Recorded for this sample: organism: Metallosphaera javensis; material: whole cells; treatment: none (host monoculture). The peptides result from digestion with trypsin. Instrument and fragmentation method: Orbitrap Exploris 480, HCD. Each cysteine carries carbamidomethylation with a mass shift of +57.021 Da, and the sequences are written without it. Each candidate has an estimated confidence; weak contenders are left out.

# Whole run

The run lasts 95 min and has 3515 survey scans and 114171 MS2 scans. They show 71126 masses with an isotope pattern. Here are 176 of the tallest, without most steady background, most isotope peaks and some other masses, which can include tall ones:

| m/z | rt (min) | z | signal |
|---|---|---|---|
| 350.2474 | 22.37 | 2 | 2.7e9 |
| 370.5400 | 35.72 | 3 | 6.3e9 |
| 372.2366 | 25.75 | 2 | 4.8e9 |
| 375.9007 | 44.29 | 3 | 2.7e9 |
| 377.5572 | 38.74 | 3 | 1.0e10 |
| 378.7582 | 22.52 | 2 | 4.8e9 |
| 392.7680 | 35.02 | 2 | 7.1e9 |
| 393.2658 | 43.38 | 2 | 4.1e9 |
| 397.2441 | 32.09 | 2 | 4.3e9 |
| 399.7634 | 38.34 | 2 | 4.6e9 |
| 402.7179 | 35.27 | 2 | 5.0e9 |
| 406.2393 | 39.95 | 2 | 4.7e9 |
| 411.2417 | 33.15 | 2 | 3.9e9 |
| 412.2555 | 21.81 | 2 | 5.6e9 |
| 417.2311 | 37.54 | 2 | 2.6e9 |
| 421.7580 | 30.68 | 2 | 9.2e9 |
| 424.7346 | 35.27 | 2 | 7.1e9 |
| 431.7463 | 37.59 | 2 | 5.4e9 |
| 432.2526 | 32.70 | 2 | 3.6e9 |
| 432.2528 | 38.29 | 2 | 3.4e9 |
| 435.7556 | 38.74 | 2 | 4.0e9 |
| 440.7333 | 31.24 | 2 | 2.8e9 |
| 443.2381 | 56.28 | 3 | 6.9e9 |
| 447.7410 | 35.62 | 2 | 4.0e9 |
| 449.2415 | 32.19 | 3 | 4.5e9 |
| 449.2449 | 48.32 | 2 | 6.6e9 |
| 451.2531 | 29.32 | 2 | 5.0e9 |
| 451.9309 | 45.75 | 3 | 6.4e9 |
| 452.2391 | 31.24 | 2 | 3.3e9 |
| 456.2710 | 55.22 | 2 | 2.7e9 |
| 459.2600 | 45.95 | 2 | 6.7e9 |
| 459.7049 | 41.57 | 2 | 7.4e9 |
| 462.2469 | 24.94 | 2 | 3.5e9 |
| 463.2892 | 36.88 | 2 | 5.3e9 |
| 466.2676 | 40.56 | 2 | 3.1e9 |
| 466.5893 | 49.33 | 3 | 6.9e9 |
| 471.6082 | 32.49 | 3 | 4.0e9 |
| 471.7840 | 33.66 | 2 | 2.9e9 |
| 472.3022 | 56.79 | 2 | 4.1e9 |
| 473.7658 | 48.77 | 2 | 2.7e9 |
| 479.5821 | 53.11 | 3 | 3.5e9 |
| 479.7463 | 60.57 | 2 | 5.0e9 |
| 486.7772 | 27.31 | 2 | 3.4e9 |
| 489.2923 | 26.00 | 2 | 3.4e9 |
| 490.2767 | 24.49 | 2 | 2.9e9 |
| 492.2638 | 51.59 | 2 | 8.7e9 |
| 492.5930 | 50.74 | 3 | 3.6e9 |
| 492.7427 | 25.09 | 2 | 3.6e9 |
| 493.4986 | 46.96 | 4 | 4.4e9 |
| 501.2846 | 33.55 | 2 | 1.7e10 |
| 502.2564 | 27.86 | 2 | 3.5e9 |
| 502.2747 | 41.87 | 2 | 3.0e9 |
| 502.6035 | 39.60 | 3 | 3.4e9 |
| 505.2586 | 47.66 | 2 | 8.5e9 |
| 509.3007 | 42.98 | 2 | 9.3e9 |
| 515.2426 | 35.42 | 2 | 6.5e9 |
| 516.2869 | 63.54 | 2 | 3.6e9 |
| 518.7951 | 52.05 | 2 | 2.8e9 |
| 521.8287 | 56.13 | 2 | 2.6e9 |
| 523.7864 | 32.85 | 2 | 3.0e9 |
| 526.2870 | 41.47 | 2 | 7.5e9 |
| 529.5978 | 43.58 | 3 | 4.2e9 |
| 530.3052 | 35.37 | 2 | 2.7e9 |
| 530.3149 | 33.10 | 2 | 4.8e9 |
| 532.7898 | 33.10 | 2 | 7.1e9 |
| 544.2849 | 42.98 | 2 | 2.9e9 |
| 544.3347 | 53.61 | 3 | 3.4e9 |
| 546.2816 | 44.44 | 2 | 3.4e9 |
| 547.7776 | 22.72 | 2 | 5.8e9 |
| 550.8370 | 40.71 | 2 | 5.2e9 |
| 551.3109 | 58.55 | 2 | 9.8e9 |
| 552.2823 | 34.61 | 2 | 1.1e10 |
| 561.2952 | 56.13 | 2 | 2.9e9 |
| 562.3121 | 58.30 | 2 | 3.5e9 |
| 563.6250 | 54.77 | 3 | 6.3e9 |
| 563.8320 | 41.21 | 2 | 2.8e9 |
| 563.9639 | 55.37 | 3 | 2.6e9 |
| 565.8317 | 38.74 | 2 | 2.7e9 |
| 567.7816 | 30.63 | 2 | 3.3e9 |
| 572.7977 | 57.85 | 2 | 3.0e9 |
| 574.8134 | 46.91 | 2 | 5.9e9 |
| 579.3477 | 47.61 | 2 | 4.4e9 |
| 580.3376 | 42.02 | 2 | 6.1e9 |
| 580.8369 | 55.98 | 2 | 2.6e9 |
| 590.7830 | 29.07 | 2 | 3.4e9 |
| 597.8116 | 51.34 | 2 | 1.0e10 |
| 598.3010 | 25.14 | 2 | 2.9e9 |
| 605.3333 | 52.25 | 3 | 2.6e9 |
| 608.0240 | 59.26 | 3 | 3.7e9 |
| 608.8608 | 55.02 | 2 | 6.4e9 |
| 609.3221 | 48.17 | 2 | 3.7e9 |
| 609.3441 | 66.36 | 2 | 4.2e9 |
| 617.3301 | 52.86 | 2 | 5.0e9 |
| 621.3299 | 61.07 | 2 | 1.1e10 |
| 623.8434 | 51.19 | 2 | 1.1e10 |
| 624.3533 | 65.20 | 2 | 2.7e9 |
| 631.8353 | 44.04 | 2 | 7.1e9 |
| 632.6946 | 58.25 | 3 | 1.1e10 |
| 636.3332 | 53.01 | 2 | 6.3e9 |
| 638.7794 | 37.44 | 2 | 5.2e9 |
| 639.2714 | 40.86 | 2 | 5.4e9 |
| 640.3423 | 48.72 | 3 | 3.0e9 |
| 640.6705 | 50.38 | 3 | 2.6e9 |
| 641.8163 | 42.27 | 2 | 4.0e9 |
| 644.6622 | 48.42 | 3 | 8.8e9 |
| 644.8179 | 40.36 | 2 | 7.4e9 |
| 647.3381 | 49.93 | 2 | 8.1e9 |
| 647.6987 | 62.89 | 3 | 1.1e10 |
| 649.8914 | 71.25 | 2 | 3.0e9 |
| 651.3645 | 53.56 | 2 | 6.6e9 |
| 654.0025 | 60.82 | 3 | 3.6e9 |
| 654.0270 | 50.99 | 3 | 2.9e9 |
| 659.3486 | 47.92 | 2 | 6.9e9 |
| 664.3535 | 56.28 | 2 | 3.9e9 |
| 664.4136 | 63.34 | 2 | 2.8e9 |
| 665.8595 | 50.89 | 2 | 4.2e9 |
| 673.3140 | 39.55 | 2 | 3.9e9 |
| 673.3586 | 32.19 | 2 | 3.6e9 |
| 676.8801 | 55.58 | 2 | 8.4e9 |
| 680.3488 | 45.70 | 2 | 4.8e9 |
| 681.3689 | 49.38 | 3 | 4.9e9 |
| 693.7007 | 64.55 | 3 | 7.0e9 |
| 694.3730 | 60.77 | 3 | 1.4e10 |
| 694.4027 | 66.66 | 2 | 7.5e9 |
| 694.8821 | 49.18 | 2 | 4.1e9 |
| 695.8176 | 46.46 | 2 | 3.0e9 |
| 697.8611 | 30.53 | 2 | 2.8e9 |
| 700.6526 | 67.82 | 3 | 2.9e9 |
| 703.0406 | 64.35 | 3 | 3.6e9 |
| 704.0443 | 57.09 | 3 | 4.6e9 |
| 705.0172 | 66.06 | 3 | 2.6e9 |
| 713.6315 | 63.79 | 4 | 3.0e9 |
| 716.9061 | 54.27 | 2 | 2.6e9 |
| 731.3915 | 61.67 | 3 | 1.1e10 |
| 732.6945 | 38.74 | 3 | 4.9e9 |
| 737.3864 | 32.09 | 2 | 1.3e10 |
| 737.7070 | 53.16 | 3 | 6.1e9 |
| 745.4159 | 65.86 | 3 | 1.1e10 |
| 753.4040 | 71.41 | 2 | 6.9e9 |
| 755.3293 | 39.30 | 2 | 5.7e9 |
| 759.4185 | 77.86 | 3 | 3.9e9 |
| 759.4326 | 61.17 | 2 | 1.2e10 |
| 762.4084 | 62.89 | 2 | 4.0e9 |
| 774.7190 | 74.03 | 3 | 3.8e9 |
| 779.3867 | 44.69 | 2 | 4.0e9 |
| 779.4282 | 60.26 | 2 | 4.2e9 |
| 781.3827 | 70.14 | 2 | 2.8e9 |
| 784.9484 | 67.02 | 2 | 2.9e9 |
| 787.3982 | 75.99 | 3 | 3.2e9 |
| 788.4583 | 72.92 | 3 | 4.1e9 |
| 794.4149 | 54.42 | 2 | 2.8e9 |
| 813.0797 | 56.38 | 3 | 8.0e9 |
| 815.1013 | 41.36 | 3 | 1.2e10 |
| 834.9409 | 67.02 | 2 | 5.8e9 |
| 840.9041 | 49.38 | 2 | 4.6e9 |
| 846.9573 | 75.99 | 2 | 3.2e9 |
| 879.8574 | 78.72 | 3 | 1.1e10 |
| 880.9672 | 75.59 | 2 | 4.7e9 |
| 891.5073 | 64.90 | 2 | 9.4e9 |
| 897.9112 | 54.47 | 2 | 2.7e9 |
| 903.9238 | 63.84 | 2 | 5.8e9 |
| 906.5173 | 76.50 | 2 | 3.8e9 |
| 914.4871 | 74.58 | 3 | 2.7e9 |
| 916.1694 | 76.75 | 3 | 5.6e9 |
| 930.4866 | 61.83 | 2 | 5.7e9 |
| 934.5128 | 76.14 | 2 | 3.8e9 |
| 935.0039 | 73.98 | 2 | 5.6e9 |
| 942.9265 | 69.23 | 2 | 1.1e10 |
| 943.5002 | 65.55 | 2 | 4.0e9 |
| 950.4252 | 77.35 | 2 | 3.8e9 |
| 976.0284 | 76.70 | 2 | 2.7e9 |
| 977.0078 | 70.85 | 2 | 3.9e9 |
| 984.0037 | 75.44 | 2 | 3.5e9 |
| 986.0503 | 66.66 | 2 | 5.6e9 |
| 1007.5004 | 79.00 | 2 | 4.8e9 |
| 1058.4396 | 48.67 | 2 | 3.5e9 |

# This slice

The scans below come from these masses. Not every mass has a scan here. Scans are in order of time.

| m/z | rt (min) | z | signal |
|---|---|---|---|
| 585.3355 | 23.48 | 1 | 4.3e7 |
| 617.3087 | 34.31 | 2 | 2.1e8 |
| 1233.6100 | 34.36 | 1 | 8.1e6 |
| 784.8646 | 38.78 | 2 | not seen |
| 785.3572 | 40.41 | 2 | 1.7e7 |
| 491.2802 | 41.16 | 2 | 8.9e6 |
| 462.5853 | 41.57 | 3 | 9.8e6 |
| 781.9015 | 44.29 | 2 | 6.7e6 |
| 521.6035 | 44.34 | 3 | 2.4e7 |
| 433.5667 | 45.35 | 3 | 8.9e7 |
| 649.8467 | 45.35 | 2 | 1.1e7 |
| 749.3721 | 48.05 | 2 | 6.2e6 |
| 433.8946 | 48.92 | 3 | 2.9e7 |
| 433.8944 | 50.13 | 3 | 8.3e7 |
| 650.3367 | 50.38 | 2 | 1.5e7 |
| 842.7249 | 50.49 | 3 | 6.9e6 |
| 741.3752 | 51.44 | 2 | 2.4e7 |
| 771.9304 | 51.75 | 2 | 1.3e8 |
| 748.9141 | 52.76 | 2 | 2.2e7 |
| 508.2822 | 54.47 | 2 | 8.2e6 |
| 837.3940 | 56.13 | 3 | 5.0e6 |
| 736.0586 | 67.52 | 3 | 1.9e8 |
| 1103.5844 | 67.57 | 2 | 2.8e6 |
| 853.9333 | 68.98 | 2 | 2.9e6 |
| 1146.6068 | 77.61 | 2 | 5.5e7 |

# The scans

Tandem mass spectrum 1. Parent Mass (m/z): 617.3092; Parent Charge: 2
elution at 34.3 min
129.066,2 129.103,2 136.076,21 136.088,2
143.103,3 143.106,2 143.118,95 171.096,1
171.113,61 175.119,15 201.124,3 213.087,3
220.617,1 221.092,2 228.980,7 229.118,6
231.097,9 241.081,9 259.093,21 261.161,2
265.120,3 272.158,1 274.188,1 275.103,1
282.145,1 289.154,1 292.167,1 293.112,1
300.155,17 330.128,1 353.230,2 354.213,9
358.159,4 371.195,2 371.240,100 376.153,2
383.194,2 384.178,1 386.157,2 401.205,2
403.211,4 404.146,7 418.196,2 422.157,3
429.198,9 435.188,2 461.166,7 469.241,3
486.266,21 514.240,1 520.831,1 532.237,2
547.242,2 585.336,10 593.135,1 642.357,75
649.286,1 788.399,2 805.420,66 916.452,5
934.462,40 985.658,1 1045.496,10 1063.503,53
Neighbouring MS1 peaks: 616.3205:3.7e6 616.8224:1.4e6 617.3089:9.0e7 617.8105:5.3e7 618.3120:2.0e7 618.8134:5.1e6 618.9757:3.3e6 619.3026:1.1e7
Match: AVEEYGVDPVR (0.99)
Identified fragments:
  371.240 y_3
  143.118 a_2
  642.357 y_6
  805.420 y_7
  171.113 b_2
  1063.503 y_9
  934.462 y_8
  136.076 immonium Y
  486.266 y_4
  259.093 int(EE)
  300.155 b_3
  175.119 y_1
  1045.496 y_9-H2O
  585.336 y_5
  241.081 int(EE-H2O)
  231.097 int(EE-CO)
  354.213 y_3-NH3
  429.198 b_4
  404.146 int(EEY-H2O)
  229.118 int(VE)
  916.452 y_8-H2O
  358.159 int(VEE)
  403.211 y_7^2
  422.157 int(EEY)
  469.241 y_4-NH3
  201.124 int(VE-CO)
  265.120 int(EY-CO)
  213.087 int(DP)
  401.205 a_4
  221.092 int(YG)
  788.399 y_7-NH3
  435.188 int(YGVD)
  353.230 y_3-H2O
  649.286 b_6
  282.145 b_3-H2O
  293.112 int(EY)
  275.103 int(EY-H2O)
  274.188 y_2
  272.158 a_3

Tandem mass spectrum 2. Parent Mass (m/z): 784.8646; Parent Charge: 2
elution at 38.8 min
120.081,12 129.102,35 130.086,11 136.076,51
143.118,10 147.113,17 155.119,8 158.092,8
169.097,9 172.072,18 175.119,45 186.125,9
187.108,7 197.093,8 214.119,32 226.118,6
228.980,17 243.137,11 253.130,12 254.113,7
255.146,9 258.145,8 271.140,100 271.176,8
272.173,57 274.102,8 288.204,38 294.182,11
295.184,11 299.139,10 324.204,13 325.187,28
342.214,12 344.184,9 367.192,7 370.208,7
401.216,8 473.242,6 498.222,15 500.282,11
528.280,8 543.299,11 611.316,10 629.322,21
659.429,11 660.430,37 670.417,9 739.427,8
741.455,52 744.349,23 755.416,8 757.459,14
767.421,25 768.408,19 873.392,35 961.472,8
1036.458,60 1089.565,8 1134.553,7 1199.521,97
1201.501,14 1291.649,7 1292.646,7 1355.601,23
Match: VNGVYYEDEVEPR (0.99)
Identified fragments:
  271.140 b_3
  1199.521 y_9
  1036.458 y_8
  272.173 y_2
  136.076 immonium Y
  175.119 y_1
  873.392 y_7
  214.119 b_2
  1355.601 y_11
  744.349 y_6
  629.322 y_5
  172.072 int(NG)
  253.130 b_3-H2O
  342.214 a_4
  500.282 y_4
  611.316 y_5-H2O
  255.146 y_2-NH3
  186.125 a_2
  158.092 y_1-NH3
  401.216 y_3
  197.093 b_2-NH3
  370.208 b_4
  254.113 b_3-NH3

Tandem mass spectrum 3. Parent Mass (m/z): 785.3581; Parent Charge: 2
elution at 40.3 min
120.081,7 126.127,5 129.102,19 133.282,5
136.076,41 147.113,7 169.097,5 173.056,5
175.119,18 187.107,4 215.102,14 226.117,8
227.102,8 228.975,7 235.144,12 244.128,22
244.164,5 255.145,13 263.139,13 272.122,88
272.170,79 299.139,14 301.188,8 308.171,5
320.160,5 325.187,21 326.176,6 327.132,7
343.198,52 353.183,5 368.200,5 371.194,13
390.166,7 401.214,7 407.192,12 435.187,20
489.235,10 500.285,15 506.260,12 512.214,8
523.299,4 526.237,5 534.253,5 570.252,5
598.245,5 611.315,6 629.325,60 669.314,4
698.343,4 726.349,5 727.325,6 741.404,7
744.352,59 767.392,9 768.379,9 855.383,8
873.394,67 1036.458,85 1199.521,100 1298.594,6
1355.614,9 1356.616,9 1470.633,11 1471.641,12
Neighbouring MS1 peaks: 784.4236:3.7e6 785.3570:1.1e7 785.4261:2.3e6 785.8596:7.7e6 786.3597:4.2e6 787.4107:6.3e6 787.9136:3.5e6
Compared with scan 2, this peptide measures about 0.99 Da heavier. Shared peaks include scan 2's y_3, y_4, y_5, y_6, y_7, y_8, y_9 and y_11. Moved by the same mass: scan 2's b_2 to 215.102, b_3 to 272.122, b_4 to 371.194.
Match: VN[+0.9840]GVYYEDEVEPR (0.99)
Identified fragments:
  1199.521 y_9
  272.122 b_3
  1036.458 y_8
  272.170 y_2
  873.394 y_7
  629.325 y_5
  744.352 y_6
  343.198 a_4
  136.076 immonium Y
  244.128 a_3
  435.187 int(N[+0.9840]GVY)
  175.119 y_1
  500.285 y_4
  299.139 int(YY-CO)
  215.102 b_2
  371.194 b_4
  255.145 y_2-NH3
  263.139 int(VY)
  1471.641 y_12 13C
  235.144 int(VY-CO)
  506.260 a_5
  1470.633 y_12
  1356.616 y_11 13C
  1355.614 y_11
  227.102 int(EP)
  855.383 y_7-H2O
  327.132 int(YY)
  401.214 y_3
  727.325 y_6-NH3
  1298.594 y_10
  611.315 y_5-H2O
  726.349 y_6-H2O
  173.056 int(N[+0.9840]G)
  353.183 b_4-H2O
  320.160 int(GVY)
  534.253 b_5
  187.107 a_2

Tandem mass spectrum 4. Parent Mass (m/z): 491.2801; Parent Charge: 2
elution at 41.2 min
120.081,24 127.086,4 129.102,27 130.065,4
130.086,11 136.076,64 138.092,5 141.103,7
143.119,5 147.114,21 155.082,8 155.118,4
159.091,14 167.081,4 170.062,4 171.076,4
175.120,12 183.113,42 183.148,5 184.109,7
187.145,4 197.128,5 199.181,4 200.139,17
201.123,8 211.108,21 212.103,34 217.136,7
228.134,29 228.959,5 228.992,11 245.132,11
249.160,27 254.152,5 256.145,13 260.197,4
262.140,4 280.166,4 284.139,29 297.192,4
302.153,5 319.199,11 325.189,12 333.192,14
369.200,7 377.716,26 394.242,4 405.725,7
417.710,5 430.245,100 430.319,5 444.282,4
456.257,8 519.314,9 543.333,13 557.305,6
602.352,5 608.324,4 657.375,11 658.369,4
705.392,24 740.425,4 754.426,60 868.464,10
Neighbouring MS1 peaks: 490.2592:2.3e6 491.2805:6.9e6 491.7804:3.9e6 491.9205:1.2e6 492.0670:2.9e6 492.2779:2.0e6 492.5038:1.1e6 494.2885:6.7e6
Match: LNPNIPWK (0.99)
Identified fragments:
  430.245 y_3
  754.426 y_6
  212.103 int(NP)
  284.139 int(PW)
  228.134 b_2
  129.102 y_1-H2O
  377.716 y_6^2
  147.114 y_1
  211.108 b_2-NH3
  200.139 a_2
  333.192 y_2
  159.091 immonium W
  256.145 int(PW-CO)
  543.333 y_4
  325.189 b_3
  130.086 y_1-NH3
  657.375 y_5
  868.464 y_7
  184.109 int(NP-CO)
  369.200 y_6-NH3^2
  297.192 a_3

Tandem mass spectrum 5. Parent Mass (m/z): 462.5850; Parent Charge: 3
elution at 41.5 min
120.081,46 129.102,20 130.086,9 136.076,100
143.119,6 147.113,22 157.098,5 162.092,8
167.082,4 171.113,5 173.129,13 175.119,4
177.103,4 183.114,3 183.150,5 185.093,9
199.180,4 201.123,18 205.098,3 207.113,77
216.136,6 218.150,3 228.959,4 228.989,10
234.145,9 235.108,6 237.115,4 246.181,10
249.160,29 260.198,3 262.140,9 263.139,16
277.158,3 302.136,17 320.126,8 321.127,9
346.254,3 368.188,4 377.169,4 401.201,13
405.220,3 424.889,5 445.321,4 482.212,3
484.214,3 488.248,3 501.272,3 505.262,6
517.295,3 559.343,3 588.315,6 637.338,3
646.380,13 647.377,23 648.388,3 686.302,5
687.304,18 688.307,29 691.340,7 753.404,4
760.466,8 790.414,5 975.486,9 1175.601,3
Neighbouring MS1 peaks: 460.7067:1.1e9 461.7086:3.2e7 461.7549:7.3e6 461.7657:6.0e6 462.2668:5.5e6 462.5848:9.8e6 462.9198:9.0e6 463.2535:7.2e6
Match: IPSIGQVWKDDK (0.90)
Identified fragments:
  147.113 y_1
  129.102 y_1-H2O
  130.086 y_1-NH3
  262.140 y_2
  975.486 y_8
  691.340 y_5
  588.315 y_10^2
  505.262 y_4
  790.414 y_6
  183.150 a_2
  424.889 y_11^3
  377.169 y_3
  488.248 y_8^2
  1175.601 y_10

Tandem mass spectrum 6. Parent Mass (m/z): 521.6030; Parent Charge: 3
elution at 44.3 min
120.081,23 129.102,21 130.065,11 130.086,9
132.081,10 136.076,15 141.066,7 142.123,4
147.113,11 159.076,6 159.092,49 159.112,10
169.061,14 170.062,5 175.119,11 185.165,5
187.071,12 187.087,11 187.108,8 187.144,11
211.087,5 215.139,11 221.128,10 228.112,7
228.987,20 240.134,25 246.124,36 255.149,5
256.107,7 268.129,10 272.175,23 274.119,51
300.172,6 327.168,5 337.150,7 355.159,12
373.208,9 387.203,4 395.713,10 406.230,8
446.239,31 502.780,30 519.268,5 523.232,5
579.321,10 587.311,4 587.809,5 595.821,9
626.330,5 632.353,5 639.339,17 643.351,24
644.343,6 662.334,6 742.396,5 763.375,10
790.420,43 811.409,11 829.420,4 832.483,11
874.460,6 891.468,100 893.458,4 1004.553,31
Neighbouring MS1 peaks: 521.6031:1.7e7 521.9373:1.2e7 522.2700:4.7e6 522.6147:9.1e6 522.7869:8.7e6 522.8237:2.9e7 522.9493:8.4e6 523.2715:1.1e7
Match: DGISWITFNRPEK (0.99)
Identified fragments:
  891.468 y_7
  274.119 int(SW)
  159.092 immonium W
  790.420 y_6
  246.124 int(SW-CO)
  446.239 y_7^2
  1004.553 y_8
  502.780 y_8^2
  643.351 y_5
  272.175 int(WI-CO)
  120.081 immonium F
  129.102 y_1-H2O
  639.339 y_10^2
  355.159 b_4-H2O
  147.113 y_1
  215.139 int(IT)
  187.144 int(IT-CO)
  268.129 b_3-H2O
  395.713 y_6^2
  130.086 y_1-NH3
  595.821 y_9^2
  373.208 y_3
  187.108 y_3^2
  256.107 int(SW-H2O)
  300.172 int(WI)
  587.809 y_9-NH3^2 13C
  626.330 y_5-NH3
  519.268 int(TFNR)
  387.203 y_6-NH3^2
  587.311 y_9-NH3^2

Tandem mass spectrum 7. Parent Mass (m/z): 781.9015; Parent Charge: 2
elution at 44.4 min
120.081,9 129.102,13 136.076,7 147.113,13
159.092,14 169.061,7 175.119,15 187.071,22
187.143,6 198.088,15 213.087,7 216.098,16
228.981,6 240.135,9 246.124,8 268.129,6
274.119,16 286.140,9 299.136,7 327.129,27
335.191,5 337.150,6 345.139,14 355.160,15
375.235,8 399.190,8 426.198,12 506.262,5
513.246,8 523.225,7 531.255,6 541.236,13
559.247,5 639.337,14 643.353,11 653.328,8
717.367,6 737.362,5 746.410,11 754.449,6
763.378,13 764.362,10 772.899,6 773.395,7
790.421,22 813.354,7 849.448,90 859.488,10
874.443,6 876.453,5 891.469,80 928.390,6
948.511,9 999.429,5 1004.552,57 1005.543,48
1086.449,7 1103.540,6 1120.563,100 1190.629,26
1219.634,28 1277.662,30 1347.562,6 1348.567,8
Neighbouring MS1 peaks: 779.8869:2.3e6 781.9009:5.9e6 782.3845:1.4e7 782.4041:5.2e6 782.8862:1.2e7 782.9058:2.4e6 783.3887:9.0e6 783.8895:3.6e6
Same neutral mass as scan 6, at another charge and at about the same time. Shared peaks include that scan's y_1, y_5, y_6, y_7, y_8 and y_10^2.
Match: DGISWITFNRPEK (0.99)
Identified fragments:
  891.469 y_7
  1004.552 y_8
  1277.662 y_10
  1190.629 y_9
  790.421 y_6
  355.160 b_4-H2O
  159.092 immonium W
  639.337 y_10^2
  129.102 y_1-H2O
  541.236 b_5-H2O
  147.113 y_1
  643.353 y_5
  120.081 immonium F
  286.140 b_3
  773.395 p-H2O^2 13C
  874.443 y_7-NH3
  268.129 b_3-H2O
  531.255 a_5
  772.899 p-H2O^2
  559.247 b_5

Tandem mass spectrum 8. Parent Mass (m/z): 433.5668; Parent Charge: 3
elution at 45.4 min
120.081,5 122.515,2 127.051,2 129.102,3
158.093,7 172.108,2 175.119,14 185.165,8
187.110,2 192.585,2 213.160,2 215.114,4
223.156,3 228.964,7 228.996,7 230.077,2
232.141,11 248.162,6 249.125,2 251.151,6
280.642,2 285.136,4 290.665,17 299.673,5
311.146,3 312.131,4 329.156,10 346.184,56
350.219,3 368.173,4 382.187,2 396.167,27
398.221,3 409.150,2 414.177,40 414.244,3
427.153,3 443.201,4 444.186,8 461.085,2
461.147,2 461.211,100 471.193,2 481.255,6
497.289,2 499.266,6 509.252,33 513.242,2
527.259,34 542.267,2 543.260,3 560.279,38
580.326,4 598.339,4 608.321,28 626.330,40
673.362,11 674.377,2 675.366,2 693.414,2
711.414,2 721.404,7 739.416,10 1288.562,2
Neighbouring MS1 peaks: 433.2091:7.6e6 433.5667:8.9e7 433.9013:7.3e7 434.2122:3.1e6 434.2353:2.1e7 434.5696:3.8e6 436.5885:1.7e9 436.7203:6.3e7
Match: EFHLVLVDNGR (0.99)
Identified fragments:
  461.211 y_4
  346.184 y_3
  414.177 b_3
  626.330 b_5
  560.279 y_5
  527.259 b_4
  509.252 b_4-H2O
  608.321 b_5-H2O
  396.167 b_3-H2O
  175.119 y_1
  673.362 y_6
  232.141 y_2
  329.156 y_3-NH3
  739.416 b_6
  185.165 int(LV-CO)
  444.186 y_4-NH3
  158.093 y_1-NH3
  721.404 b_6-H2O
  251.151 int(HL)
  499.266 a_4
  120.081 immonium F
  285.136 int(FH)
  215.114 y_2-NH3
  443.201 y_4-H2O
  598.339 a_5
  398.221 int(FHL)
  350.219 int(HLV)
  223.156 int(HL-CO)
  542.267 y_5-H2O
  249.125 a_2
  280.642 y_5^2
  230.077 int(DN)
  497.289 int(FHLV)
  711.414 a_6
  213.160 int(LV)

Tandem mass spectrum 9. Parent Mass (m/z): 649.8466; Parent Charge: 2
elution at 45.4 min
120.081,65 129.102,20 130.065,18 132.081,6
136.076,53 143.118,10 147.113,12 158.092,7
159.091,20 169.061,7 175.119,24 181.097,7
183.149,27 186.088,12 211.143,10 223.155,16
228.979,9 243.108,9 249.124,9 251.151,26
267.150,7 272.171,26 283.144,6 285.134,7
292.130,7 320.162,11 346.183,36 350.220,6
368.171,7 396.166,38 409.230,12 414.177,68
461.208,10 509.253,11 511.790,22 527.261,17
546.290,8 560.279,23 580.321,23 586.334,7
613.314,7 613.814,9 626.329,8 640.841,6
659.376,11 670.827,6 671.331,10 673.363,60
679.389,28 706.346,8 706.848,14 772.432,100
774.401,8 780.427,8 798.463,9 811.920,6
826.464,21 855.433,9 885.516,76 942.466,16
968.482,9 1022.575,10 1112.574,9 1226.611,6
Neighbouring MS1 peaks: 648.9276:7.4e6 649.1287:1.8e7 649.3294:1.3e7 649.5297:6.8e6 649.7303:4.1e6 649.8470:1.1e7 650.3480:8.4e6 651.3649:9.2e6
The same neutral mass as scan 8, in a different charge state and at about the same time. Recurring here: scan 8's b_3, b_4, b_5, y_1, y_3, y_4, y_5 and y_6.
Match: EFHLVLVDNGR (0.99)
Identified fragments:
  772.432 y_7
  885.516 y_8
  414.177 b_3
  120.081 immonium F
  673.363 y_6
  396.166 b_3-H2O
  346.183 y_3
  251.151 int(HL)
  175.119 y_1
  560.279 y_5
  511.790 y_9^2
  527.261 b_4
  223.155 int(HL-CO)
  509.253 b_4-H2O
  461.208 y_4
  1022.575 y_9
  249.124 a_2
  626.329 b_5
  285.134 int(FH)
  158.092 y_1-NH3
  640.841 p-H2O^2
  350.220 int(HLV)

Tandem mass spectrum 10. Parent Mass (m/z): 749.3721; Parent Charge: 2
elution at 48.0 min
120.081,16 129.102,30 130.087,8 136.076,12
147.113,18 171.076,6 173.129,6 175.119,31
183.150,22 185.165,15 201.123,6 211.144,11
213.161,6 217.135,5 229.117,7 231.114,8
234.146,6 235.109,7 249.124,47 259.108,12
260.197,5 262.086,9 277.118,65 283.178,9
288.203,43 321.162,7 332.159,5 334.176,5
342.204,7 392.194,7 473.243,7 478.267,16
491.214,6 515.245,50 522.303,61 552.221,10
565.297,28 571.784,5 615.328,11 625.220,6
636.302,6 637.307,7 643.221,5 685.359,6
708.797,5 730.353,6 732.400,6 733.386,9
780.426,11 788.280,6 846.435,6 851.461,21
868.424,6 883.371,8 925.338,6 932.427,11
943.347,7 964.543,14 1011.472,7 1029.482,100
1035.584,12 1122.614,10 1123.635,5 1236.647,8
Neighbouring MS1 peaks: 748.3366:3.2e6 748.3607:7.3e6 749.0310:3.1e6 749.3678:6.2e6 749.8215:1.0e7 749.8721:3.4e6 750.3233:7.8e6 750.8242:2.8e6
Match: M[+15.9949]NNSALASEYLLR (0.99)
Identified fragments:
  288.203 y_2
  175.119 y_1
  851.461 y_7
  964.543 y_8
  1035.584 y_9
  136.076 immonium Y
  780.426 y_6
  1122.614 y_10
  262.086 b_2

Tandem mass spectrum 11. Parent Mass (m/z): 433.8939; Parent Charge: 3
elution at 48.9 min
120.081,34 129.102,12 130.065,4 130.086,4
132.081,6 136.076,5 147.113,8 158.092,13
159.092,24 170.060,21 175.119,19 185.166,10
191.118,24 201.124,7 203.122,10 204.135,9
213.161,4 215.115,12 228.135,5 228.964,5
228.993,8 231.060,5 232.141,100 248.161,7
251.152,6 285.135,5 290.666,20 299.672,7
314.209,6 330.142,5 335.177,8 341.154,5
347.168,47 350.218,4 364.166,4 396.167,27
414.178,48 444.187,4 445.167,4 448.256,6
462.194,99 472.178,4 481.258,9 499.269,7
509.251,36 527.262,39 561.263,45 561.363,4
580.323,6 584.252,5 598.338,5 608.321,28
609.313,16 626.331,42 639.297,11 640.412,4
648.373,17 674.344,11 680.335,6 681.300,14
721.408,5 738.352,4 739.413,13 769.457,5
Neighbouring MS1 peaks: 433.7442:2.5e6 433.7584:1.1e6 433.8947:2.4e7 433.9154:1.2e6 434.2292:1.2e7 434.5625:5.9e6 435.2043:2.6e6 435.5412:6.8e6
Relative to scan 9, this peptide measures about 0.98 Da heavier. Shared peaks include that scan's b_3, b_4, b_5 and y_1. Shifted by that mass: that scan's y_3 to 347.168, y_4 to 462.194, y_5 to 561.263, y_6 to 674.344.
Match: EFHLVLVDN[+0.9840]GR (0.99)
Identified fragments:
  232.141 y_2
  462.194 y_4
  414.178 b_3
  347.168 y_3
  561.263 y_5
  626.331 b_5
  527.262 b_4
  509.251 b_4-H2O
  120.081 immonium F
  608.321 b_5-H2O
  396.167 b_3-H2O
  175.119 y_1
  739.413 b_6
  158.092 y_1-NH3
  215.115 y_2-NH3
  674.344 y_6
  185.166 int(LV-CO)
  499.269 a_4
  251.152 int(HL)
  285.135 int(FH)
  598.338 a_5
  721.408 b_6-H2O
  330.142 y_3-NH3
  231.060 int(DN[+0.9840])
  445.167 y_4-NH3
  350.218 int(HLV)
  213.161 int(LV)
  444.187 y_4-H2O

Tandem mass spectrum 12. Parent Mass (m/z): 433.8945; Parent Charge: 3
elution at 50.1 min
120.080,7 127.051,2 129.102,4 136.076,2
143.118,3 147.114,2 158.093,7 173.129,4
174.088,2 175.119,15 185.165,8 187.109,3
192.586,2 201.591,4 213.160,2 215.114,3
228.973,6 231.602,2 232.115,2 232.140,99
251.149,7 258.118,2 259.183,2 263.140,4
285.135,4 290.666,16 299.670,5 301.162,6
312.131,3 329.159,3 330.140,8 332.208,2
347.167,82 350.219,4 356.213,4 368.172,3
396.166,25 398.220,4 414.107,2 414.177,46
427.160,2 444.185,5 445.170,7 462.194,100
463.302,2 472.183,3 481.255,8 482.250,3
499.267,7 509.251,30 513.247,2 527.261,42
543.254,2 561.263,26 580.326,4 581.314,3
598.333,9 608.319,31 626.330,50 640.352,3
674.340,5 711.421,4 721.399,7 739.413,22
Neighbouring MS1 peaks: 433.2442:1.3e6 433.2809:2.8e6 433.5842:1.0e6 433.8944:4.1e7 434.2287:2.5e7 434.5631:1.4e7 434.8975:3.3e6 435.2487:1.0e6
The same precursor as scan 11. Shared peaks include scan 11's b_5, b_6, y_1, y_2, y_3, y_4, y_5 and y_6.
Match: EFHLVLVDN[+0.9840]GR (0.99)
Identified fragments:
  462.194 y_4
  232.140 y_2
  347.167 y_3
  626.330 b_5
  414.177 b_3
  527.261 b_4
  608.319 b_5-H2O
  509.251 b_4-H2O
  561.263 y_5
  396.166 b_3-H2O
  739.413 b_6
  175.119 y_1
  598.333 a_5
  330.140 y_3-NH3
  185.165 int(LV-CO)
  445.170 y_4-NH3
  251.149 int(HL)
  721.399 b_6-H2O
  158.093 y_1-NH3
  499.267 a_4
  120.080 immonium F
  674.340 y_6
  444.185 y_4-H2O
  285.135 int(FH)
  711.421 a_6
  350.219 int(HLV)
  398.220 int(FHL)
  329.159 y_3-H2O
  215.114 y_2-NH3
  231.602 y_4^2
  543.254 y_5-H2O
  463.302 int(HLVL)
  174.088 y_3^2
  213.160 int(LV)

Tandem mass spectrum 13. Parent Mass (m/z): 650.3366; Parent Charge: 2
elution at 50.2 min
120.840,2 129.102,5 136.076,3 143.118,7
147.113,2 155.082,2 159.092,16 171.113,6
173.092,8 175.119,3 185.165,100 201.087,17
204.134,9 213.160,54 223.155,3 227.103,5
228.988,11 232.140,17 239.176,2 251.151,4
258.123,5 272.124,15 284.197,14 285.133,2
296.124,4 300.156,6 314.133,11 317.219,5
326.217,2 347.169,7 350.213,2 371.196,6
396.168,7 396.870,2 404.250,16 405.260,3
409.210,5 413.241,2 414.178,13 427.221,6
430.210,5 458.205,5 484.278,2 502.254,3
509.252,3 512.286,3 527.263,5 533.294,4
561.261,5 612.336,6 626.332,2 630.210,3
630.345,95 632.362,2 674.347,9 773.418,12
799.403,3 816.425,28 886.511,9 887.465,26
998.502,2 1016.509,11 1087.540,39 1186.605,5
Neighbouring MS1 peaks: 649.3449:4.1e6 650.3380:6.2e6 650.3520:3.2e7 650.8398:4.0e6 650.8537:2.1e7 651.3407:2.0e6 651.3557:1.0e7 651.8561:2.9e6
The same neutral mass as scan 11, in a different charge state. Shared peaks include scan 11's b_3, b_4, b_5, y_1, y_2, y_3, y_5 and y_6.
Match: EFHLVLVDN[+0.9840]GR (0.90)
Identified fragments:
  232.140 y_2
  414.178 b_3
  773.418 y_7
  674.347 y_6
  886.511 y_8
  396.168 b_3-H2O
  347.169 y_3
  561.261 y_5
  527.263 b_4
  509.252 b_4-H2O
  512.286 y_9^2
  175.119 y_1
  626.332 b_5

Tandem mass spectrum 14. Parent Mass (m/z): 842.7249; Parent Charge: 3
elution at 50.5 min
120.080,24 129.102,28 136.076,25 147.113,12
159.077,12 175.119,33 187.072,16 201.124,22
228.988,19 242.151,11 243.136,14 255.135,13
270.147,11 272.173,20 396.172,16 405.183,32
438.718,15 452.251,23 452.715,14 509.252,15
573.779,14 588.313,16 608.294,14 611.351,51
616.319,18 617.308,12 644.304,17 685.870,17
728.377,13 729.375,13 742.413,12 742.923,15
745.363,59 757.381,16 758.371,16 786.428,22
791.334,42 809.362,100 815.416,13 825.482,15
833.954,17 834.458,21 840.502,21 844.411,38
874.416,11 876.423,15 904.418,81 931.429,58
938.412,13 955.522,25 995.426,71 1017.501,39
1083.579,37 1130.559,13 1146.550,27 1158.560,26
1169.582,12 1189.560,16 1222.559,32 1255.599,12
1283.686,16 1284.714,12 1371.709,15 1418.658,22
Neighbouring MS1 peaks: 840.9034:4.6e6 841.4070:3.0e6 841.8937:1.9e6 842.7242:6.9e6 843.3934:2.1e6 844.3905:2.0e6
Match: not identified

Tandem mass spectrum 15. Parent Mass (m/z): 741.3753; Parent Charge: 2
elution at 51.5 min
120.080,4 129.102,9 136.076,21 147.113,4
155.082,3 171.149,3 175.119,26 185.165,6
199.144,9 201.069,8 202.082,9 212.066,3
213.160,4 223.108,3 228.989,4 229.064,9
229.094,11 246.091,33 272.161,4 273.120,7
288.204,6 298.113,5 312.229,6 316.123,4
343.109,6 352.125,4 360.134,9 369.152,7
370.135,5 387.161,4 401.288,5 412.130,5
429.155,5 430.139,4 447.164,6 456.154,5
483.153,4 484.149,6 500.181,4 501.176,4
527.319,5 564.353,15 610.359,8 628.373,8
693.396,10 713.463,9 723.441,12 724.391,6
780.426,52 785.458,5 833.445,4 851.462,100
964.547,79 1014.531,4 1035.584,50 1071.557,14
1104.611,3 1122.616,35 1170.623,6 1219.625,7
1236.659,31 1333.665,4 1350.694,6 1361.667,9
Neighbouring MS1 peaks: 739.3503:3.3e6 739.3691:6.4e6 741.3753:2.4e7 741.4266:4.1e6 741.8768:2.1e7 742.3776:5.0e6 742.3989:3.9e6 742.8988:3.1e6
Relative to scan 10, this peptide measures about 15.99 Da lighter. Shared peaks include that scan's y_1, y_2, y_6, y_7, y_8, y_9 and y_10. Moved by the same mass: that scan's b_2 to 246.091.
Match: MNNSALASEYLLR (0.99)
Identified fragments:
  851.462 y_7
  964.547 y_8
  780.426 y_6
  1035.584 y_9
  1122.616 y_10
  246.091 b_2
  1236.659 y_11
  175.119 y_1
  136.076 immonium Y
  564.353 y_4
  229.094 int(NN)
  693.396 y_5
  229.064 b_2-NH3
  360.134 b_3
  202.082 int(NS)
  273.120 int(NSA)
  1219.625 y_11-NH3
  447.164 b_4
  343.109 b_3-NH3
  1350.694 y_12
  288.204 y_2
  298.113 int(NNS-H2O)
  429.155 b_4-H2O
  401.288 y_3
  272.161 int(SAL)
  1333.665 y_12-NH3
  430.139 b_4-NH3
  387.161 int(NNSA)
  501.176 b_5-NH3
  316.123 int(NNS)
  833.445 y_7-H2O
  1104.611 y_10-H2O

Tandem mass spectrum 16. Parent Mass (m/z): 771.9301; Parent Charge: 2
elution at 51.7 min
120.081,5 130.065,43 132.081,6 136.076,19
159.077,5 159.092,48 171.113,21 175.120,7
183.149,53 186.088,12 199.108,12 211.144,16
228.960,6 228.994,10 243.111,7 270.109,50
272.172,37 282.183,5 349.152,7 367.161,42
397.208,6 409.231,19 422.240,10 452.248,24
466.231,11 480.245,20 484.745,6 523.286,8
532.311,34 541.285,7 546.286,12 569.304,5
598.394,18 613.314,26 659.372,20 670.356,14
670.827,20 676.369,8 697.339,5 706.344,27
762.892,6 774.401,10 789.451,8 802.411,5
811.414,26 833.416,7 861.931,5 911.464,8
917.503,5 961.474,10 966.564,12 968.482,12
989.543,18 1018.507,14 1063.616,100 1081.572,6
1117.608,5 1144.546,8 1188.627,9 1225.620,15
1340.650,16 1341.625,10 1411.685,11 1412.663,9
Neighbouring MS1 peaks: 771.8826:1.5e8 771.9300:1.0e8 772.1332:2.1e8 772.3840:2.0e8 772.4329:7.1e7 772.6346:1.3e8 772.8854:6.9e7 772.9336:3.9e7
Match: PGDPIPPEAAPILQK (0.75)
Identified fragments:
  1063.616 y_10
  270.109 b_3
  367.161 b_4
  532.311 y_10^2
  452.248 a_5
  480.245 b_5
  598.394 y_5
  966.564 y_9
  466.231 int(PPEAA)
  349.152 b_4-H2O
  282.183 int(API)

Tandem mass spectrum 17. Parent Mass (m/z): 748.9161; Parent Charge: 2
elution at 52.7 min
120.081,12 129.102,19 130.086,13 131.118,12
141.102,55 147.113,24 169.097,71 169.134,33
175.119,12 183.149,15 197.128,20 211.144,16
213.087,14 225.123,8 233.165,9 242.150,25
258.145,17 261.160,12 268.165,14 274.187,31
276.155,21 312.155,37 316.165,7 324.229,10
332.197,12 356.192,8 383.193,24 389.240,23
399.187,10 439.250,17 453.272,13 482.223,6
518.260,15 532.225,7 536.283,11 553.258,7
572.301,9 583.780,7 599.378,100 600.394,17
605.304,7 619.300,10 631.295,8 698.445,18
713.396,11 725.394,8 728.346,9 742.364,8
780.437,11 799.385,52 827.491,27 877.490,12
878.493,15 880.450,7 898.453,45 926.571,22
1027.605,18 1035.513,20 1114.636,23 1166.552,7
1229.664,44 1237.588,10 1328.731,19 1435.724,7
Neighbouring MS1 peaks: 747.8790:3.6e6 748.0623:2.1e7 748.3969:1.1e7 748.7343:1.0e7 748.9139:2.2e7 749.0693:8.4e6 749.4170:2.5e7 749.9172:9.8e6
Match: APVDSTVEVPIIEK (0.99)
Identified fragments:
  599.378 y_5
  169.097 b_2
  141.102 a_2
  799.385 b_8
  898.453 b_9
  1229.664 y_11
  312.155 int(PVD)
  169.134 int(PV-CO)
  827.491 y_7
  147.113 y_1
  383.193 b_4
  1114.636 y_10
  389.240 y_3
  276.155 y_2
  197.128 int(PV)
  1328.731 y_12
  129.102 y_1-H2O
  698.445 y_6
  1027.605 y_9
  258.145 y_2-H2O
  211.144 int(PI)
  183.149 int(PI-CO)
  268.165 b_3
  453.272 int(PIIE)
  130.086 y_1-NH3
  713.396 y_13^2
  324.229 int(PII)
  399.187 int(PVDS)
  553.258 b_6-H2O
  880.450 b_9-H2O

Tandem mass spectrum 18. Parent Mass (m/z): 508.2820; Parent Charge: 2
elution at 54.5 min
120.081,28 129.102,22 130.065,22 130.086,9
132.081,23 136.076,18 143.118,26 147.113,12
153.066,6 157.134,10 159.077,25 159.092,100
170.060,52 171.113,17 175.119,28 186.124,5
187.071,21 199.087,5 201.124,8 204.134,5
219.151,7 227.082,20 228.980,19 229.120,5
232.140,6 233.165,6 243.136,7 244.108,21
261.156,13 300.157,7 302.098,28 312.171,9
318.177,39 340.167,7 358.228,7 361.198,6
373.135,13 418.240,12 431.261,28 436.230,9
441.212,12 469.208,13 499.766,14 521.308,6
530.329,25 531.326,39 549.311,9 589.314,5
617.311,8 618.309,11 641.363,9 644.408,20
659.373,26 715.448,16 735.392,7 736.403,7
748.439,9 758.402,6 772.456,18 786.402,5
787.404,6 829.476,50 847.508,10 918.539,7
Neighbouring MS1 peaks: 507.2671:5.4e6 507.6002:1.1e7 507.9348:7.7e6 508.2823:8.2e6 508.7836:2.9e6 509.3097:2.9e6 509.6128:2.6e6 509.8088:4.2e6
Match: WGLEVLGGGK (0.99)
Identified fragments:
  159.092 immonium W
  829.476 y_9
  318.177 y_4
  431.261 y_5
  659.373 y_7
  530.329 y_6
  129.102 y_1-H2O
  244.108 b_2
  772.456 y_8
  499.766 p-NH3^2
  261.156 y_3
  147.113 y_1
  130.086 y_1-NH3
  641.363 y_7-H2O
  300.157 int(GLE)
  204.134 y_2
  186.124 y_2-H2O

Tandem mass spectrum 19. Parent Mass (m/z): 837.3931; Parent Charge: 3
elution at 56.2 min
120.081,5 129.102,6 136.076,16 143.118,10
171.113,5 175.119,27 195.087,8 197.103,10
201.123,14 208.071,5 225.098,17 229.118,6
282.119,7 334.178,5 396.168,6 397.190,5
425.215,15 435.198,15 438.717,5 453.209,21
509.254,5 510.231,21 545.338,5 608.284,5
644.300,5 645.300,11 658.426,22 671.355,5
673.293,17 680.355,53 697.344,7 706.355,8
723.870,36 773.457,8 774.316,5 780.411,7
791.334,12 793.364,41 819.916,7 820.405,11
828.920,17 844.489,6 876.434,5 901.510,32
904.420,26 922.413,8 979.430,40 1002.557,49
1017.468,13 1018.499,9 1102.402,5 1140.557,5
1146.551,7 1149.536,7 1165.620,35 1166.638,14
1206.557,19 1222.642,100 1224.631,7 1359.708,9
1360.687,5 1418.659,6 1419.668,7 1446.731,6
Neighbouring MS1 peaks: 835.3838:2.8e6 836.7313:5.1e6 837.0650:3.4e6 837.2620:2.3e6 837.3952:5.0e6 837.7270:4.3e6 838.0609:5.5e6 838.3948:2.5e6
Match: SSVREDMVVE[+14.0157]SAGGLGEPNFMER (0.30)
Identified fragments:
  793.364 y_6
  979.430 y_8
  175.119 y_1
  904.420 b_8
  1206.557 y_11
  435.198 y_3
  922.413 y_7
  1146.551 b_10
  1149.536 y_10
  1419.668 b_14 13C
  1418.659 b_14
  608.284 b_11-H2O^2
  644.300 b_12-NH3^2
  120.081 immonium F
  397.190 y_6^2

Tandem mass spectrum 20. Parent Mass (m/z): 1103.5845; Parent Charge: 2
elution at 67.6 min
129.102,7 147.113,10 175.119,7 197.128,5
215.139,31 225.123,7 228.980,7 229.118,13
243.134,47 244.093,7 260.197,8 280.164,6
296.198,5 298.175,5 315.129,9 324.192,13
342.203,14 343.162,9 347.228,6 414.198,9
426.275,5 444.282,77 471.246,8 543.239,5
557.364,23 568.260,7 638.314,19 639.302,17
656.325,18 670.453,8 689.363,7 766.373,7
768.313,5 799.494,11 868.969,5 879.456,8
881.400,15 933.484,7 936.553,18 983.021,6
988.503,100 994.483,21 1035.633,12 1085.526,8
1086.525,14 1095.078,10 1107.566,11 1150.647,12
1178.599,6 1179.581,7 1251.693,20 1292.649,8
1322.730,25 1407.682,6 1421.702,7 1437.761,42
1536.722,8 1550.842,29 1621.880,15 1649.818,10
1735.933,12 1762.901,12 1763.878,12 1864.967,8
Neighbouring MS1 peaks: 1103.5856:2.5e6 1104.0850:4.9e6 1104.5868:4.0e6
Match: ELVENALDATDVHEILPSIK (0.99)
Identified fragments:
  444.282 y_4
  243.134 b_2
  1437.761 y_13
  215.139 a_2
  1550.842 y_14
  1322.730 y_12
  557.364 y_5
  1251.693 y_11
  638.314 b_6-H2O
  656.325 b_6
  936.553 y_8
  639.302 b_6-NH3
  1621.880 y_15
  342.203 b_3
  324.192 b_3-H2O
  229.118 int(VE)
  1735.933 y_16
  1762.901 b_16
  1150.647 y_10
  799.494 y_7
  1095.078 p-NH3^2
  147.113 y_1
  315.129 int(ENA)
  343.162 int(VEN)
  414.198 int(VENA)
  1536.722 b_14
  670.453 y_6
  260.197 y_2
  471.246 b_4
  1864.967 y_17
  568.260 b_5-NH3
  244.093 int(EN)
  129.102 y_1-H2O
  225.123 b_2-H2O
  1407.682 b_13
  347.228 y_3
  280.164 int(LPS-H2O)
  298.175 int(LPS)
  426.275 y_4-H2O

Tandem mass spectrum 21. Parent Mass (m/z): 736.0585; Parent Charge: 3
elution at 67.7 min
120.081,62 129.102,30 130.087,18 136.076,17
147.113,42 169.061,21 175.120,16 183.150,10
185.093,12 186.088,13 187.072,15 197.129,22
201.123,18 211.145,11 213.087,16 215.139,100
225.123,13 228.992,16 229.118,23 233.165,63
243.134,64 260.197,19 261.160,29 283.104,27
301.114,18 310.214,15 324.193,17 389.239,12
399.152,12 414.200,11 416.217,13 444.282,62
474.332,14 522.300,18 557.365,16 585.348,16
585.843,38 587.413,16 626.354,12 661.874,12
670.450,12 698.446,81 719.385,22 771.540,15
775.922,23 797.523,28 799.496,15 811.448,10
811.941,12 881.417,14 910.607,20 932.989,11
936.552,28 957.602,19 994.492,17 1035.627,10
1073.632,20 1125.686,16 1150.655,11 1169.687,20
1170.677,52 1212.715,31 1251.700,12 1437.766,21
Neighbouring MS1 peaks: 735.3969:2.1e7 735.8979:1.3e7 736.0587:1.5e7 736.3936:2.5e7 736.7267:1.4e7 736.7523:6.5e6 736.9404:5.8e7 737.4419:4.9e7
The same neutral mass as scan 20, at another charge and at about the same time. Shared peaks include scan 20's y_4, y_5, y_6, y_7, y_8, y_10, y_11 and y_13.
Match: ELVENALDATDVHEILPSIK (0.99)
Identified fragments:
  215.139 a_2
  243.134 b_2
  444.282 y_4
  147.113 y_1
  129.102 y_1-H2O
  936.552 y_8
  775.922 y_14^2
  719.385 y_13^2
  1437.766 y_13
  260.197 y_2
  130.087 y_1-NH3
  324.193 b_3-H2O
  557.365 y_5
  799.496 y_7
  225.123 b_2-H2O
  661.874 y_12^2
  1251.700 y_11
  670.450 y_6
  626.354 y_11^2
  932.989 y_17^2
  414.200 int(VENA)
  1150.655 y_10
  811.448 y_15^2
  1035.627 y_9

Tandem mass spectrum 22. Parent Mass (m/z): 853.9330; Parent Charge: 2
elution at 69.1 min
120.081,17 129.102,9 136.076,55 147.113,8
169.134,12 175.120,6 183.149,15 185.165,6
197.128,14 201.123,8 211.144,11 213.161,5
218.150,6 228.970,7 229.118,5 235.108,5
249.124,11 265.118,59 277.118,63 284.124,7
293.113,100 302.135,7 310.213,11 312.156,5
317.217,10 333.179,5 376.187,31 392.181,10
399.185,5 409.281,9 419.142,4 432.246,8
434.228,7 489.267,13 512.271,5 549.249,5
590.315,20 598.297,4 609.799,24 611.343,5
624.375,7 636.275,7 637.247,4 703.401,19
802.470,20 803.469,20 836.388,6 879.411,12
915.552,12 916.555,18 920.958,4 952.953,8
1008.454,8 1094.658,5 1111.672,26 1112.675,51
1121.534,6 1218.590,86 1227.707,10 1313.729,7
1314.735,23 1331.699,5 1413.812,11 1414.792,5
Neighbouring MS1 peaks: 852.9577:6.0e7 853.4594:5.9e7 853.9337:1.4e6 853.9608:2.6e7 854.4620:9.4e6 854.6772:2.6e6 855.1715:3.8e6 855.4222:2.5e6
Match: FEVIPLEGSHYYPR (0.99)
Identified fragments:
  1218.590 y_10
  277.118 b_2
  136.076 immonium Y
  376.187 b_3
  609.799 y_10^2
  120.081 immonium F
  489.267 b_4
  879.411 y_7
  249.124 a_2
  310.213 int(VIP)
  1008.454 y_8
  175.120 y_1
  1121.534 y_9
  598.297 y_4

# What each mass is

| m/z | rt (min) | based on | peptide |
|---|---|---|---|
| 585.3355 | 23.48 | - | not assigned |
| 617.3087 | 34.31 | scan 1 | AVEEYGVDPVR |
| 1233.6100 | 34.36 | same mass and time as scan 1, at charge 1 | AVEEYGVDPVR |
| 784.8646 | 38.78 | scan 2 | VNGVYYEDEVEPR |
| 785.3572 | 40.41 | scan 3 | VN[+0.9840]GVYYEDEVEPR |
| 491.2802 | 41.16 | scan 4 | LNPNIPWK |
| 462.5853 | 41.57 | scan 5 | IPSIGQVWKDDK |
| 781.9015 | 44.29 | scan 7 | DGISWITFNRPEK |
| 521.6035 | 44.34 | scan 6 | DGISWITFNRPEK |
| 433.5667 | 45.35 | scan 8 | EFHLVLVDNGR |
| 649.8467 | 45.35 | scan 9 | EFHLVLVDNGR |
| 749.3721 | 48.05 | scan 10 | M[+15.9949]NNSALASEYLLR |
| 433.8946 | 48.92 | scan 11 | EFHLVLVDN[+0.9840]GR |
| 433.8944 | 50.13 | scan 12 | EFHLVLVDN[+0.9840]GR |
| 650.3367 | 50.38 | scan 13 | EFHLVLVDN[+0.9840]GR |
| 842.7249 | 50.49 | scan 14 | not assigned |
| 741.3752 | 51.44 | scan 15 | MNNSALASEYLLR |
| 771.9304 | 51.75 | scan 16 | PGDPIPPEAAPILQK (uncertain) |
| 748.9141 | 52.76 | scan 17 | APVDSTVEVPIIEK |
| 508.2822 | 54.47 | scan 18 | WGLEVLGGGK |
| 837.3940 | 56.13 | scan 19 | SSVREDMVVE[+14.0157]SAGGLGEPNFMER (only a guess) |
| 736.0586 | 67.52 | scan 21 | ELVENALDATDVHEILPSIK |
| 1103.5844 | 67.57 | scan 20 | ELVENALDATDVHEILPSIK |
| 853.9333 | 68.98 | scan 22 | FEVIPLEGSHYYPR |
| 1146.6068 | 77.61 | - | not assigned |